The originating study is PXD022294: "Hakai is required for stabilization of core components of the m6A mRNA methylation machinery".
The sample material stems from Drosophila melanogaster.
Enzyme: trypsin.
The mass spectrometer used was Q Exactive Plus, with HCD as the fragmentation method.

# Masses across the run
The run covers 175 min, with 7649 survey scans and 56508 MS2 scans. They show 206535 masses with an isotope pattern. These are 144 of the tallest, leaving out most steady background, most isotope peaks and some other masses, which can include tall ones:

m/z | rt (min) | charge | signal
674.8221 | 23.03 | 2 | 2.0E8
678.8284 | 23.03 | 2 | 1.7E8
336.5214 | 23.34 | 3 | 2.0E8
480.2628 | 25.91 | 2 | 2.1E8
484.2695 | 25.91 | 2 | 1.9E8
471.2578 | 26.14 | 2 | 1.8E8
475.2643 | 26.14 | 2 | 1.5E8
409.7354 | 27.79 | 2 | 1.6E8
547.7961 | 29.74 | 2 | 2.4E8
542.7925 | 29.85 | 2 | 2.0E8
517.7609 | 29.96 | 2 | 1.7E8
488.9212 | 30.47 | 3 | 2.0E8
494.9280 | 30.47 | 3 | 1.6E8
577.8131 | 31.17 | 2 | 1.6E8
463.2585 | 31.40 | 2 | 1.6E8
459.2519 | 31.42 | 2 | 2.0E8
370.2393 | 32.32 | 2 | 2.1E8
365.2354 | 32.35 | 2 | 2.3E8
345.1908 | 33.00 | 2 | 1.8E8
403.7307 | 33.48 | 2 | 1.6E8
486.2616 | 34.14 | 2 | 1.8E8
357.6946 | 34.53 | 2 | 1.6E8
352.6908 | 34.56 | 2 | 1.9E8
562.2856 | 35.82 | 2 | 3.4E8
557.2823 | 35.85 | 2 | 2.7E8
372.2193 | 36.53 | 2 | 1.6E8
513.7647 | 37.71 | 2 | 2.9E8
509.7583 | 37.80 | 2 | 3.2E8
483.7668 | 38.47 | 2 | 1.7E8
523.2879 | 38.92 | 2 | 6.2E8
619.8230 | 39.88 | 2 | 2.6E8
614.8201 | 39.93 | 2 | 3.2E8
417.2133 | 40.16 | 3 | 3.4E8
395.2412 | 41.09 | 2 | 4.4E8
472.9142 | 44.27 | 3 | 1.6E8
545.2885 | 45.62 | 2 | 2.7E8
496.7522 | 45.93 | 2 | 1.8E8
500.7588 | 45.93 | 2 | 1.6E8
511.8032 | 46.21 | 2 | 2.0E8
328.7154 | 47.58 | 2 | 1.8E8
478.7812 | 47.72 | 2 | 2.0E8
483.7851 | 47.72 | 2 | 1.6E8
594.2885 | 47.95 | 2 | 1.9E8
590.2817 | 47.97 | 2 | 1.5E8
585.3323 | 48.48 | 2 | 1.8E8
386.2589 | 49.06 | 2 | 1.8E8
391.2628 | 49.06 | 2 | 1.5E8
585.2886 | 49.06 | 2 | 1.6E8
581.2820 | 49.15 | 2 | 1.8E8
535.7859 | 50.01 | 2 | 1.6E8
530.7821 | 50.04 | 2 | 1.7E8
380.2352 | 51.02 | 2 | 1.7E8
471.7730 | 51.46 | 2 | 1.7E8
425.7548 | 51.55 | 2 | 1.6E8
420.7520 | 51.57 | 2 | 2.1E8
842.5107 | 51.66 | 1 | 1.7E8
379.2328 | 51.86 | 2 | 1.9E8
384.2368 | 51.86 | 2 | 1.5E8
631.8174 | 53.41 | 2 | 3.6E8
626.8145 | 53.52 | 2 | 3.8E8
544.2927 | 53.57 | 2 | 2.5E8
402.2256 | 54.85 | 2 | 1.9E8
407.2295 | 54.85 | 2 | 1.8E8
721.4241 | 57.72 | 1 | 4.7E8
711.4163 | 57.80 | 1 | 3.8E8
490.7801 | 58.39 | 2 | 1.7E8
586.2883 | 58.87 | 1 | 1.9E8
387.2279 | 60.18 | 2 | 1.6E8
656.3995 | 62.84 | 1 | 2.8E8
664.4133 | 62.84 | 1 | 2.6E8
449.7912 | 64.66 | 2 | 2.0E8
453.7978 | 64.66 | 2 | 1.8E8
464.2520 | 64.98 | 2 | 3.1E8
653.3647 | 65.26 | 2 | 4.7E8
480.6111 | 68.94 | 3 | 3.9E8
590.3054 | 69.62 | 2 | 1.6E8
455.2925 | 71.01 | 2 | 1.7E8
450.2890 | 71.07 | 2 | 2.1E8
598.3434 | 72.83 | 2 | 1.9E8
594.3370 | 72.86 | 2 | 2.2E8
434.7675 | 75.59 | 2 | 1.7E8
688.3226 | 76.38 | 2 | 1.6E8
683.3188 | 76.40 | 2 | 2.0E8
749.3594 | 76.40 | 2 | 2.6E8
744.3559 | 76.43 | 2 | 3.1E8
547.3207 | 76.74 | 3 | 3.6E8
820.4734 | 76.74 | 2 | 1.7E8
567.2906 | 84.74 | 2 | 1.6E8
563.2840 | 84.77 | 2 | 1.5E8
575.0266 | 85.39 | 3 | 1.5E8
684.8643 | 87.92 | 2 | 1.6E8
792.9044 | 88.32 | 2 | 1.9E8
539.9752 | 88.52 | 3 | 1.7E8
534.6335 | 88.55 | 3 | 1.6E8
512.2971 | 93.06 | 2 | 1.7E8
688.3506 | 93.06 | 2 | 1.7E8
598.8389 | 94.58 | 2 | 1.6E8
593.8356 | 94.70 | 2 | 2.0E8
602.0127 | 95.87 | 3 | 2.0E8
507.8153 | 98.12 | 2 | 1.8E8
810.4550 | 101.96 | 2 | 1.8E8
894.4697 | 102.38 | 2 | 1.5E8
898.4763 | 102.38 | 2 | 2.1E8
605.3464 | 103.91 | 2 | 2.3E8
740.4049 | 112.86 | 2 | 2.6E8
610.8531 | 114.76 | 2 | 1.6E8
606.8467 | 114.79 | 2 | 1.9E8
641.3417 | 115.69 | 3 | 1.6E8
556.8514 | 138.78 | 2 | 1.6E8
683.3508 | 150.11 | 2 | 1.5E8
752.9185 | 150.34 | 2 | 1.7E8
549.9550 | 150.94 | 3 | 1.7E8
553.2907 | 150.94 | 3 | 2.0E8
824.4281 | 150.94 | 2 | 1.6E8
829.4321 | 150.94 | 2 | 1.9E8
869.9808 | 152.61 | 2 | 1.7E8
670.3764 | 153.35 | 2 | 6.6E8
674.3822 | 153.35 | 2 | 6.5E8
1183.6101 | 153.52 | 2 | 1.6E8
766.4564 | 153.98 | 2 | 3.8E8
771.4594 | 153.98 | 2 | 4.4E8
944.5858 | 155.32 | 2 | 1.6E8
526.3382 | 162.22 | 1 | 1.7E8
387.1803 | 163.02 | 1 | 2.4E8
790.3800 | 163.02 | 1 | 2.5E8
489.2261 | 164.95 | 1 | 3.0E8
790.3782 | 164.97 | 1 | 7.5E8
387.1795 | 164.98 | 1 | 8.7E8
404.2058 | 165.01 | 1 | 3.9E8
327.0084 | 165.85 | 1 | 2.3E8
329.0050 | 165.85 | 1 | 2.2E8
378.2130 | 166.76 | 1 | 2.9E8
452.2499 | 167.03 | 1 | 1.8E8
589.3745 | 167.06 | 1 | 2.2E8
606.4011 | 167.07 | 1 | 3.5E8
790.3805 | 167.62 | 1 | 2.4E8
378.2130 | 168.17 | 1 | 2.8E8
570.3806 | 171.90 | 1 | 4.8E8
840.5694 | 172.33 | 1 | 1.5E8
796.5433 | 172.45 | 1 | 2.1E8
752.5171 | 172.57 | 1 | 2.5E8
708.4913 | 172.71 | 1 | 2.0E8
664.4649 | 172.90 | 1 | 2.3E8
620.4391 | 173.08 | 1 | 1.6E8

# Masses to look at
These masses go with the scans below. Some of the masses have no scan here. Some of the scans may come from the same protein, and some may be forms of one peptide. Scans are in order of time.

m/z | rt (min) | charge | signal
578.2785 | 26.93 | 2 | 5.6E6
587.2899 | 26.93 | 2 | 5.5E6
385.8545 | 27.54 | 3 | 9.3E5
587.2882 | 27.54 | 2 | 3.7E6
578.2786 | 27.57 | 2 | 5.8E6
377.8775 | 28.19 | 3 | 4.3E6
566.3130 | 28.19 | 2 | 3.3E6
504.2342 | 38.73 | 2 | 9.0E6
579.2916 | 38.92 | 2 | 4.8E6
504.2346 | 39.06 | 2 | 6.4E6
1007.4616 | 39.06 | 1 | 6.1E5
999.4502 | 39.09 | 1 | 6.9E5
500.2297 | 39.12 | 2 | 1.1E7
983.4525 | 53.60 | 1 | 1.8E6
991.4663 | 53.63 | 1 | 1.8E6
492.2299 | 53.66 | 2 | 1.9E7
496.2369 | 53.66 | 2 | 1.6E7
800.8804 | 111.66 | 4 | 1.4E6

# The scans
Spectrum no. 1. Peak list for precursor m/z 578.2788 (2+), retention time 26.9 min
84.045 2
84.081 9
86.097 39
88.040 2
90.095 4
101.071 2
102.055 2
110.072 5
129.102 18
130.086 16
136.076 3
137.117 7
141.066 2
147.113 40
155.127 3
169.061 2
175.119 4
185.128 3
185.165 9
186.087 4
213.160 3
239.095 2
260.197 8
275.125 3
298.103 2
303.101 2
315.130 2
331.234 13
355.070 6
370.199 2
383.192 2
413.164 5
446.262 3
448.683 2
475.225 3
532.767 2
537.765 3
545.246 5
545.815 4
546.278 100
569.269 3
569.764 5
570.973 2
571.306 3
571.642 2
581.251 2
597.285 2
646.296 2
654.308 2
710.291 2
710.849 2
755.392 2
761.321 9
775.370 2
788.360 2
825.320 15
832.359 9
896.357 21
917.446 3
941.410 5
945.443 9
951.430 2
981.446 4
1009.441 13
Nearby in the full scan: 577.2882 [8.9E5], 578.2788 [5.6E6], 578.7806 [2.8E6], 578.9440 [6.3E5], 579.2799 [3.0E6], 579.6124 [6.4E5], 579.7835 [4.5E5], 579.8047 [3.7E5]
Peak annotations: 147.113 y1 +K, 260.197 y2 +I, 331.234 y3 +A, 446.262 y4 +D, 581.251 b4, 710.291 b5 +E, 825.320 b6 +D, 413.164 b6²⁺, 896.357 b7 +A, 448.683 b7²⁺, 1009.441 b8 +I, 129.102 y1-H2O, 130.086 y1-NH3, 646.296 b5-CH4SO, 761.321 b6-CH4SO, 832.359 b7-CH4SO, 945.443 b8-CH4SO, 981.446 a8, 546.278 p-CH4SO²⁺, 569.269 p-H2O²⁺, 569.764 p-NH3²⁺, 185.128 AI internal, 84.045 immonium E-H2O, 84.081 immonium K-NH3, 86.097 immonium L/I, 88.040 immonium D, 102.055 immonium E, 136.076 immonium Y
First choice: RM[Oxidation]NYEDAIK (confidence 0.99)
Protein: Asparagine--tRNA ligase, cytoplasmic (AsnRS, Q9V434)

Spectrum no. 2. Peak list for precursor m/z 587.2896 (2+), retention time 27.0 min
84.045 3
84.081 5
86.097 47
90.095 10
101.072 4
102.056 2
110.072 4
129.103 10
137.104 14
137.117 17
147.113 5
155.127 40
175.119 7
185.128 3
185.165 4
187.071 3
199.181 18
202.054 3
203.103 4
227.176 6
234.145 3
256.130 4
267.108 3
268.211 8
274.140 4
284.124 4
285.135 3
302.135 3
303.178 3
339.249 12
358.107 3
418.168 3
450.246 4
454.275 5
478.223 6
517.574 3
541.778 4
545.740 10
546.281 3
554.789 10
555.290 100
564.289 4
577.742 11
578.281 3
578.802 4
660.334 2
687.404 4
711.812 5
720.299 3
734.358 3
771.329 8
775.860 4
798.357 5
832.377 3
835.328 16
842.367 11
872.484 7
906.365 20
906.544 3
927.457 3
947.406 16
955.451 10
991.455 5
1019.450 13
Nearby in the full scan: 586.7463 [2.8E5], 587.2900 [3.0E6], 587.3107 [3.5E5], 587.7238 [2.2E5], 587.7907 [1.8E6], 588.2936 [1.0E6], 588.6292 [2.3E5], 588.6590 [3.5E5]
Peak annotations: 155.127 y1 +K[Label:13C(6)15N(2)], 268.211 y2 +I, 339.249 y3 +A, 454.275 y4 +D, 720.299 b5, 835.328 b6 +D, 418.168 b6²⁺, 906.365 b7 +A, 1019.450 b8 +I, 137.117 y1-H2O, 771.329 b6-CH4SO, 842.367 b7-CH4SO, 955.451 b8-CH4SO, 991.455 a8, 555.290 p-CH4SO²⁺, 578.281 p-H2O²⁺, 84.045 immonium E-H2O, 86.097 immonium L/I, 102.056 immonium E
First choice: R[Label:13C(6)15N(4)]M[Oxidation]NYEDAIK[Label:13C(6)15N(2)] (confidence 0.98)
Protein: Asparagine--tRNA ligase, cytoplasmic (AsnRS, Q9V434)

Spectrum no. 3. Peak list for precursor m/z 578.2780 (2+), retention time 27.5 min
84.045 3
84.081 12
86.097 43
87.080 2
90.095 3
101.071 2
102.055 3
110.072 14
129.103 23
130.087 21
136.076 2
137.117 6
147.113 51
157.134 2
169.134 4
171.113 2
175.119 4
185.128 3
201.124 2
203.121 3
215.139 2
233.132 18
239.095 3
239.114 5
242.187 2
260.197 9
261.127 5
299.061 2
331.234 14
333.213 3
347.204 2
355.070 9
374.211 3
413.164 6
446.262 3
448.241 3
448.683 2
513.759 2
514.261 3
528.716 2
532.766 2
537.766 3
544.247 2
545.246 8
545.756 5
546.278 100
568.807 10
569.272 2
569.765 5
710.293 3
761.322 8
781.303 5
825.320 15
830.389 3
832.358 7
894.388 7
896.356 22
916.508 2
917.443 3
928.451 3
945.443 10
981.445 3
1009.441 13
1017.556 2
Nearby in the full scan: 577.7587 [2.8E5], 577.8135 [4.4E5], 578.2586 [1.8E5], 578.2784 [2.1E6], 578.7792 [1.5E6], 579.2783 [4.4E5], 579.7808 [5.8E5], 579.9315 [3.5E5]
Same precursor as scan 1. Shared peaks include that scan's b6²⁺, b7, b7²⁺, b8, y1, y2, y3 and y4.
Peak annotations: 147.113 y1 +K, 260.197 y2 +I, 331.234 y3 +A, 446.262 y4 +D, 710.293 b5, 825.320 b6 +D, 413.164 b6²⁺, 896.356 b7 +A, 448.683 b7²⁺, 1009.441 b8 +I, 129.103 y1-H2O, 130.087 y1-NH3, 242.187 y2-H2O, 761.322 b6-CH4SO, 832.358 b7-CH4SO, 945.443 b8-CH4SO, 981.445 a8, 546.278 p-CH4SO²⁺, 569.272 p-H2O²⁺, 569.765 p-NH3²⁺, 84.045 immonium E-H2O, 84.081 immonium K-NH3, 86.097 immonium L/I, 102.055 immonium E, 136.076 immonium Y
First choice: RM[Oxidation]NYEDAIK (confidence 0.98)
Protein: Asparagine--tRNA ligase, cytoplasmic (AsnRS, Q9V434)
Probably mixed in: HTLNQIDSVK (2+), giving 239.114 b2, 333.213 y3, 448.241 y4, 916.508 y8, 1017.556 y9

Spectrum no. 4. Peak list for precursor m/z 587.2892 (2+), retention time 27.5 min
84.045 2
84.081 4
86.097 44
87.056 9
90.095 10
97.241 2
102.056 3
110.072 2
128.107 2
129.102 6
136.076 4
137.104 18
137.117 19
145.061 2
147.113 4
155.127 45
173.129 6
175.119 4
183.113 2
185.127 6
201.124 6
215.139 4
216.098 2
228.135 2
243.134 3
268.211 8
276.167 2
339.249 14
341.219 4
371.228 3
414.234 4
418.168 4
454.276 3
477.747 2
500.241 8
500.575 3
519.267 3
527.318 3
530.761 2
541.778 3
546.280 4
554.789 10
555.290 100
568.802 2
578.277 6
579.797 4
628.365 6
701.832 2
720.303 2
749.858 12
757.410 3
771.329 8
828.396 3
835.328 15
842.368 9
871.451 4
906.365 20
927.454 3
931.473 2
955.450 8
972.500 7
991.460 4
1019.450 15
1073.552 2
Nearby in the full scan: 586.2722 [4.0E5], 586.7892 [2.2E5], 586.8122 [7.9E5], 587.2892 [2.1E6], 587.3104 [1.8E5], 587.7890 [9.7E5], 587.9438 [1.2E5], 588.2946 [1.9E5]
Same precursor as scan 2 and at about the same time. Shared peaks include that scan's b6, b6²⁺, b7, b8, y1, y2, y3 and y4.
Peak annotations: 155.127 y1 +K[Label:13C(6)15N(2)], 268.211 y2 +I, 339.249 y3 +A, 454.276 y4 +D, 720.303 b5, 835.328 b6 +D, 418.168 b6²⁺, 906.365 b7 +A, 1019.450 b8 +I, 137.117 y1-H2O, 771.329 b6-CH4SO, 842.368 b7-CH4SO, 955.450 b8-CH4SO, 991.460 a8, 555.290 p-CH4SO²⁺, 578.277 p-H2O²⁺, 84.045 immonium E-H2O, 86.097 immonium L/I, 87.056 immonium N, 102.056 immonium E, 136.076 immonium Y
First choice: R[Label:13C(6)15N(4)]M[Oxidation]NYEDAIK[Label:13C(6)15N(2)] (confidence 0.98)
Protein: Asparagine--tRNA ligase, cytoplasmic (AsnRS, Q9V434)

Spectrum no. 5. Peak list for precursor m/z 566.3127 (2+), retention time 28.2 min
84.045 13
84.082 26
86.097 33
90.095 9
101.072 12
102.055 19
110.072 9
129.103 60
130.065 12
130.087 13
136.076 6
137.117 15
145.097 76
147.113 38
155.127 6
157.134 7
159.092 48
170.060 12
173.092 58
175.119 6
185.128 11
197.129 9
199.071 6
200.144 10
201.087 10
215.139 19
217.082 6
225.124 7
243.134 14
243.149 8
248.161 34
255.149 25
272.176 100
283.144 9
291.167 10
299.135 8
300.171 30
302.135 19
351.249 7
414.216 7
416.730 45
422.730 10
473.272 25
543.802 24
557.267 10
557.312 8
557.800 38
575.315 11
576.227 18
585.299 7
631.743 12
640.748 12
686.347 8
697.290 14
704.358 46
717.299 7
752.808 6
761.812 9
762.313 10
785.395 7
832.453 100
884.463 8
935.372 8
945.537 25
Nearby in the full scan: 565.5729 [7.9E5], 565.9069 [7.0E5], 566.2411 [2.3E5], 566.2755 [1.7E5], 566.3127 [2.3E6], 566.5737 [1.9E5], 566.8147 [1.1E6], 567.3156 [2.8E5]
Peak annotations: 147.113 y1 +K, 248.161 y2 +T, 575.315 y5 +NNV, 704.358 y6 +E, 832.453 y7 +K, 416.730 y7²⁺, 945.537 y8 +L, 473.272 y8²⁺, 300.171 b2 +WL, 557.312 b4 +KE, 785.395 b6 +NN, 884.463 b7 +V, 129.103 y1-H2O, 130.087 y1-NH3, 686.347 y6-H2O, 272.176 a2, 557.800 p-NH3²⁺, 84.045 immonium E-H2O, 84.082 immonium K-NH3, 86.097 immonium L/I, 102.055 immonium E, 159.092 immonium W
First choice: WLKENNVTK (confidence 0.99)
Protein: Asparagine--tRNA ligase, cytoplasmic (AsnRS, Q9V434)

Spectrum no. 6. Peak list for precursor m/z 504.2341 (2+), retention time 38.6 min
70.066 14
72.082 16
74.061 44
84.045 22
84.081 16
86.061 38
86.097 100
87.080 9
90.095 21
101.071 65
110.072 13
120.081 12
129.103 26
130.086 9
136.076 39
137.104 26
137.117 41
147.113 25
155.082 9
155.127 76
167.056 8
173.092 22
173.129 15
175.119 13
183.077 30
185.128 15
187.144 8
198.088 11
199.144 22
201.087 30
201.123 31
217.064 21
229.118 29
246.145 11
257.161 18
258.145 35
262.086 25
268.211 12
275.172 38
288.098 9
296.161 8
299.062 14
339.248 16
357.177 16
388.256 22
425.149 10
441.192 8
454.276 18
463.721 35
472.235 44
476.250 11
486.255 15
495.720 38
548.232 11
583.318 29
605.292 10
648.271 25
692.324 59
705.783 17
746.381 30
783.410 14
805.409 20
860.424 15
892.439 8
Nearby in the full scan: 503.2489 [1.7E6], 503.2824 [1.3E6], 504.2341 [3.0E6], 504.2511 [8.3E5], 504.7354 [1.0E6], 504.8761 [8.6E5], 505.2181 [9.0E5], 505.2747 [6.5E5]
Relative to scan 4, this peptide measures about 166.11 Da lighter. Shared peaks include that scan's y1, y2, y3 and y4.
Peak annotations: 155.127 y1 +K[Label:13C(6)15N(2)], 268.211 y2 +I, 339.248 y3 +A, 454.276 y4 +D, 583.318 y5 +E, 746.381 y6 +Y, 860.424 y7 +N, 262.086 b2 +M[Oxidation]N, 425.149 b3 +Y, 137.117 y1-H2O, 198.088 b2-CH4SO, 472.235 p-CH4SO²⁺, 495.720 p-NH3²⁺, 84.045 immonium E-H2O, 86.097 immonium L/I, 136.076 immonium Y
First choice: M[Oxidation]NYEDAIK[Label:13C(6)15N(2)] (confidence 0.99)
Protein: Asparagine--tRNA ligase, cytoplasmic (AsnRS, Q9V434)

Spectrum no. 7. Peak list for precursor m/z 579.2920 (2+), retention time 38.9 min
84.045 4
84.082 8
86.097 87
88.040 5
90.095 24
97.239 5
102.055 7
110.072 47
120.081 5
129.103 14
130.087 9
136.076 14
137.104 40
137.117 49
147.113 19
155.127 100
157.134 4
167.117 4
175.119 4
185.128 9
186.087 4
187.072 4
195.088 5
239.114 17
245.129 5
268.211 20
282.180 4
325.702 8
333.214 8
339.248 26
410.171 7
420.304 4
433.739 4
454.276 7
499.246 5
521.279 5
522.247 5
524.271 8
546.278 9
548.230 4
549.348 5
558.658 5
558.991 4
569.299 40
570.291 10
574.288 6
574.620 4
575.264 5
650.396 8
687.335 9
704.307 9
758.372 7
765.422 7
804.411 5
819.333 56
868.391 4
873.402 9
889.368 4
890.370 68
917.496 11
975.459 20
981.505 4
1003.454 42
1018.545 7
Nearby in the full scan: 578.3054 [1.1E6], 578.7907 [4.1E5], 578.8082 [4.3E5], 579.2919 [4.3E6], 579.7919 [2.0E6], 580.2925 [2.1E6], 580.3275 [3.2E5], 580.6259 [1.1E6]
Relative to scan 4, the neutral mass is about 15.99 Da lighter. Recurring here: scan 4's y1, y2, y3 and y4. Shifted by that mass, divided by the ion's charge: scan 4's b5 to 704.307, b6 to 819.333, b6²⁺ to 410.171, b7 to 890.370, b8 to 1003.454.
Peak annotations: 155.127 y1 +K[Label:13C(6)15N(2)], 268.211 y2 +I, 339.248 y3 +A, 454.276 y4 +D, 575.264 b4, 704.307 b5 +E, 819.333 b6 +D, 410.171 b6²⁺, 890.370 b7 +A, 1003.454 b8 +I, 137.117 y1-H2O, 975.459 a8, 570.291 p-H2O²⁺, 157.134 AI-CO internal, 185.128 AI internal, 187.072 DA internal, 84.045 immonium E-H2O, 86.097 immonium L/I, 88.040 immonium D, 102.055 immonium E, 136.076 immonium Y
First choice: R[Label:13C(6)15N(4)]MNYEDAIK[Label:13C(6)15N(2)] (confidence 0.99)
Protein: Asparagine--tRNA ligase, cytoplasmic (AsnRS, Q9V434)

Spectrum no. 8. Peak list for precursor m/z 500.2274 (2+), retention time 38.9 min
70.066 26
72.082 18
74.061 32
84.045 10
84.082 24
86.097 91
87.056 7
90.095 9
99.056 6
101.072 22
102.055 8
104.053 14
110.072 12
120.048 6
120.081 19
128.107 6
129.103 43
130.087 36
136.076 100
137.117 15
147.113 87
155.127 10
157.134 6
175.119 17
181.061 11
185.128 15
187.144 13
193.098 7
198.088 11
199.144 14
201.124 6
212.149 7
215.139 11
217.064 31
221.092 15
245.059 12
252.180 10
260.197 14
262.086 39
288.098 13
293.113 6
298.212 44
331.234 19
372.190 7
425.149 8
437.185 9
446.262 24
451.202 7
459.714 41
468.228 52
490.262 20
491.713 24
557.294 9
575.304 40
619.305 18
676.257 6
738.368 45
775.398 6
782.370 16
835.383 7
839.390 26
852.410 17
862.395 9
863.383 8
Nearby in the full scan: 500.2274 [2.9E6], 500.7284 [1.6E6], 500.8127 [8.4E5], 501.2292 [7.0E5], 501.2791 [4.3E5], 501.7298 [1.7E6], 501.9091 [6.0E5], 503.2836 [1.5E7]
Relative to scan 6, this peptide measures about 8.01 Da lighter. Recurring here: that scan's b2 and b3. Moved by the same mass: that scan's y1 to 147.113, y2 to 260.197, y3 to 331.234, y4 to 446.262, y5 to 575.304.
Peak annotations: 147.113 y1 +K, 260.197 y2 +I, 331.234 y3 +A, 446.262 y4 +D, 575.304 y5 +E, 738.368 y6 +Y, 852.410 y7 +N, 262.086 b2 +M[Oxidation]N, 425.149 b3 +Y, 129.103 y1-H2O, 130.087 y1-NH3, 557.294 y5-H2O, 835.383 y7-NH3, 198.088 b2-CH4SO, 245.059 b2-NH3, 676.257 b6-CH4SO, 120.048 a1, 468.228 p-CH4SO²⁺, 491.713 p-NH3²⁺, 157.134 AI-CO internal, 185.128 AI internal, 293.113 YE internal, 84.045 immonium E-H2O, 84.082 immonium K-NH3, 86.097 immonium L/I, 87.056 immonium N, 102.055 immonium E, 104.053 immonium M, 136.076 immonium Y
First choice: M[Oxidation]NYEDAIK (confidence 0.99)
Protein: Asparagine--tRNA ligase, cytoplasmic (AsnRS, Q9V434)

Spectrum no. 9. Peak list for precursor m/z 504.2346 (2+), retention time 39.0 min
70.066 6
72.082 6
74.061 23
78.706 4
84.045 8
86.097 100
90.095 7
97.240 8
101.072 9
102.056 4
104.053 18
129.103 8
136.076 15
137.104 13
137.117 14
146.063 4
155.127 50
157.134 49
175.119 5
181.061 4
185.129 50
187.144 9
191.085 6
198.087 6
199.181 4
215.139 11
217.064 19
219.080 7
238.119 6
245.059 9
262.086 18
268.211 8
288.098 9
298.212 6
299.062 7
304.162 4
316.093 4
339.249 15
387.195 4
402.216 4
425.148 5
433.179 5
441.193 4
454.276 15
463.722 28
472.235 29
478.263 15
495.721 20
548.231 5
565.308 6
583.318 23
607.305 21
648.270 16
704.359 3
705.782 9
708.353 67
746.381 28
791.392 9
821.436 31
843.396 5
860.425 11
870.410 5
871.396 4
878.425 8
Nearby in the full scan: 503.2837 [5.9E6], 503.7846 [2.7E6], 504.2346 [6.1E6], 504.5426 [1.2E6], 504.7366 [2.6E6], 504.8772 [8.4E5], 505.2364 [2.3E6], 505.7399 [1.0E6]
Same precursor as scan 6 and at about the same time. Recurring here: scan 6's b3, y1, y2, y3, y4, y5, y6 and y7.
Peak annotations: 155.127 y1 +K[Label:13C(6)15N(2)], 268.211 y2 +I, 339.249 y3 +A, 454.276 y4 +D, 583.318 y5 +E, 746.381 y6 +Y, 860.425 y7 +N, 262.086 b2 +M[Oxidation]N, 425.148 b3 +Y, 137.117 y1-H2O, 565.308 y5-H2O, 843.396 y7-NH3, 198.087 b2-CH4SO, 245.059 b2-NH3, 472.235 p-CH4SO²⁺, 495.721 p-NH3²⁺, 84.045 immonium E-H2O, 86.097 immonium L/I, 102.056 immonium E, 104.053 immonium M, 136.076 immonium Y
First choice: M[Oxidation]NYEDAIK[Label:13C(6)15N(2)] (confidence 0.99)
Protein: Asparagine--tRNA ligase, cytoplasmic (AsnRS, Q9V434)

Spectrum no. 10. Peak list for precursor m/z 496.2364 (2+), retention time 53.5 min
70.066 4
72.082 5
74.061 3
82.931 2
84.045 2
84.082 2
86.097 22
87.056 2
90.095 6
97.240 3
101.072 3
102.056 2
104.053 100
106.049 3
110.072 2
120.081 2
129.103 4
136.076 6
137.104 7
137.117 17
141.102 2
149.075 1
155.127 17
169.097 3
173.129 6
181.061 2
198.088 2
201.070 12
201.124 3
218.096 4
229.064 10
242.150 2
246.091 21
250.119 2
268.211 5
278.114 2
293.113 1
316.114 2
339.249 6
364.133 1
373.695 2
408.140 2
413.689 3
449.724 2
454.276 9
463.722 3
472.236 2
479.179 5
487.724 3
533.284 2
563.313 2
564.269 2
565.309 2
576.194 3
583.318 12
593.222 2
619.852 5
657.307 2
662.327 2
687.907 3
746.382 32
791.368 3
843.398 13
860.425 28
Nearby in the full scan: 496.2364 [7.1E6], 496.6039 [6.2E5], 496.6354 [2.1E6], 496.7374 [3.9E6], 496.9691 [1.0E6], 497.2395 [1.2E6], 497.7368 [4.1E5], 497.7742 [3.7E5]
Relative to scan 6, the neutral mass is about 16.00 Da lighter. Recurring here: that scan's y1, y2, y3, y4, y5, y6 and y7. Shifted by that mass: that scan's b2 to 246.091.
Peak annotations: 155.127 y1 +K[Label:13C(6)15N(2)], 268.211 y2 +I, 339.249 y3 +A, 454.276 y4 +D, 583.318 y5 +E, 746.382 y6 +Y, 373.695 y6²⁺, 860.425 y7 +N, 246.091 b2 +MN, 137.117 y1-H2O, 565.309 y5-H2O, 843.398 y7-NH3, 229.064 b2-NH3, 218.096 a2, 487.724 p-NH3²⁺, 250.119 NY-CO internal, 278.114 NY internal, 293.113 YE internal, 316.114 EDA internal, 408.140 YED internal, 479.179 YEDA internal, 84.045 immonium E-H2O, 86.097 immonium L/I, 87.056 immonium N, 102.056 immonium E, 104.053 immonium M, 136.076 immonium Y
First choice: MNYEDAIK[Label:13C(6)15N(2)] (confidence 0.99)
Protein: Asparagine--tRNA ligase, cytoplasmic (AsnRS, Q9V434)

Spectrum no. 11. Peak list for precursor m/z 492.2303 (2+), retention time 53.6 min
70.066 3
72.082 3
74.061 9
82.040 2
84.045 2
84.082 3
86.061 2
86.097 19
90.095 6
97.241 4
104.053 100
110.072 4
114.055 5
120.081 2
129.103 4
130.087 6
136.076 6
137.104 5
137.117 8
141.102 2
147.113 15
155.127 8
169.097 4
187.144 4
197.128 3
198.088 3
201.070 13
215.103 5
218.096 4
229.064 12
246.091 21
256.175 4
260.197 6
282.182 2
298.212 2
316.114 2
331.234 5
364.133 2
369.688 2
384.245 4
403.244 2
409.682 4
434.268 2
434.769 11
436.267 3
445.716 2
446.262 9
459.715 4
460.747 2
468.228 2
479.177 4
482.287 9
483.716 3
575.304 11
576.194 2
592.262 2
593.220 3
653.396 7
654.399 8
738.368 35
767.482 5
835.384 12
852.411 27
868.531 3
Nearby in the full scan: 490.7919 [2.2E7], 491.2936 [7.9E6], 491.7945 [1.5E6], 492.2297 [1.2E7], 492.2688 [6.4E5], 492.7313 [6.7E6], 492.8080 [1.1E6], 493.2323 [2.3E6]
Against scan 10, this peptide measures about 8.01 Da lighter. Recurring here: that scan's b2. Moved by the same mass: that scan's y1 to 147.113, y2 to 260.197, y3 to 331.234, y4 to 446.262, y5 to 575.304.
Peak annotations: 147.113 y1 +K, 260.197 y2 +I, 331.234 y3 +A, 446.262 y4 +D, 575.304 y5 +E, 738.368 y6 +Y, 369.688 y6²⁺, 852.411 y7 +N, 246.091 b2 +MN, 129.103 y1-H2O, 130.087 y1-NH3, 835.384 y7-NH3, 229.064 b2-NH3, 218.096 a2, 483.716 p-NH3²⁺, 316.114 EDA internal, 479.177 YEDA internal, 84.045 immonium E-H2O, 84.082 immonium K-NH3, 86.097 immonium L/I, 104.053 immonium M, 136.076 immonium Y
First choice: MNYEDAIK (confidence 0.99)
Protein: Asparagine--tRNA ligase, cytoplasmic (AsnRS, Q9V434)

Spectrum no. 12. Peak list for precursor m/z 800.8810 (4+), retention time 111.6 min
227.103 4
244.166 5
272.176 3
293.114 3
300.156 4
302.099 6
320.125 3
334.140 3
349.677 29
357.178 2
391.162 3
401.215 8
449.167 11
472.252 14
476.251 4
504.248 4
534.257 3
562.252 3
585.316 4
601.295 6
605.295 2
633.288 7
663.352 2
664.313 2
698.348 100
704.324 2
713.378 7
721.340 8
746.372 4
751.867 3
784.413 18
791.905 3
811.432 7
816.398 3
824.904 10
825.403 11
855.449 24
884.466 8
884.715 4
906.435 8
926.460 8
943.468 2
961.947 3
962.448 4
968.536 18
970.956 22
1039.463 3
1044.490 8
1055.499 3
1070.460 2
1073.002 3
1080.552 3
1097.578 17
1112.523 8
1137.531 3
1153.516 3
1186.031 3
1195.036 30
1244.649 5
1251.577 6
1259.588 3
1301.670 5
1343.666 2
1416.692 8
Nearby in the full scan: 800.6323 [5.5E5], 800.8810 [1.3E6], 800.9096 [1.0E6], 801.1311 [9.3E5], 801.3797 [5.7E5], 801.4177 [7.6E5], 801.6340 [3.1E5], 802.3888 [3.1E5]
Peak annotations: 401.215 y3 +PER, 472.252 y4 +A, 601.295 y5 +E, 698.348 y6 +P, 349.677 y6²⁺, 811.432 y7 +I, 926.460 y8 +D, 1055.499 y9 +E, 1112.523 y10 +G, 1259.588 y11 +F, 884.466 b7, 1343.666 b11, 824.904 b14²⁺ +GTF, 906.435 b15²⁺ +Y, 970.956 b16²⁺ +E, 1044.490 b17²⁺ +F, 1073.002 b18²⁺ +G, 1137.531 b19²⁺ +E, 1195.036 b20²⁺ +D, 1251.577 b21²⁺ +I, 816.398 b14-NH3²⁺, 961.947 b16-H2O²⁺, 962.448 b16-NH3²⁺, 1186.031 b20-H2O²⁺, 272.176 a2, 227.103 PE internal, 293.114 YE internal, 302.099 GED internal, 334.140 EFG internal, 449.167 FGED internal, 825.403 b14²⁺ iso1
First choice: WLKENNVTKDDGTFYEFGEDIPEAPER at M+1 (confidence 0.99)
Protein: Asparagine--tRNA ligase, cytoplasmic (AsnRS, Q9V434)

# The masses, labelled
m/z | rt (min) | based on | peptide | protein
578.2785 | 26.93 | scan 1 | RM[Oxidation]NYEDAIK | AsnRS
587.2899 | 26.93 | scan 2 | R[Label:13C(6)15N(4)]M[Oxidation]NYEDAIK[Label:13C(6)15N(2)] | AsnRS
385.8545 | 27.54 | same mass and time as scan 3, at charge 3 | RM[Oxidation]NYEDAIK | AsnRS
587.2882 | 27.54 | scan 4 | R[Label:13C(6)15N(4)]M[Oxidation]NYEDAIK[Label:13C(6)15N(2)] | AsnRS
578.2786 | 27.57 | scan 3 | RM[Oxidation]NYEDAIK | AsnRS
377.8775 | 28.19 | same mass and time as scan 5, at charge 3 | WLKENNVTK | AsnRS
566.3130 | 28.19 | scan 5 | WLKENNVTK | AsnRS
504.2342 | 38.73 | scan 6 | M[Oxidation]NYEDAIK[Label:13C(6)15N(2)] | AsnRS
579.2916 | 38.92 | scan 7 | R[Label:13C(6)15N(4)]MNYEDAIK[Label:13C(6)15N(2)] | AsnRS
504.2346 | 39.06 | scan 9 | M[Oxidation]NYEDAIK[Label:13C(6)15N(2)] | AsnRS
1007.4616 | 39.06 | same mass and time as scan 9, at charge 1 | M[Oxidation]NYEDAIK[Label:13C(6)15N(2)] | AsnRS
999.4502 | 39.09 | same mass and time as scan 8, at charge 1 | M[Oxidation]NYEDAIK | AsnRS
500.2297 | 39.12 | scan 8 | M[Oxidation]NYEDAIK | AsnRS
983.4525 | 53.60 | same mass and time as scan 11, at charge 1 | MNYEDAIK | AsnRS
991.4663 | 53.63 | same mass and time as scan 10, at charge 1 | MNYEDAIK[Label:13C(6)15N(2)] | AsnRS
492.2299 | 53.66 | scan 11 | MNYEDAIK | AsnRS
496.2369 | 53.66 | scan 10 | MNYEDAIK[Label:13C(6)15N(2)] | AsnRS
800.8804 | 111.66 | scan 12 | WLKENNVTKDDGTFYEFGEDIPEAPER at M+1 | AsnRS

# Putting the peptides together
- Scans 1, 2, 3, 4, 5, 6, 7, 8, 9, 10, 11 and 12: 4 peptides of Asparagine--tRNA ligase, cytoplasmic (AsnRS, Q9V434). These scans cover residues 400-435 of its 558 residues.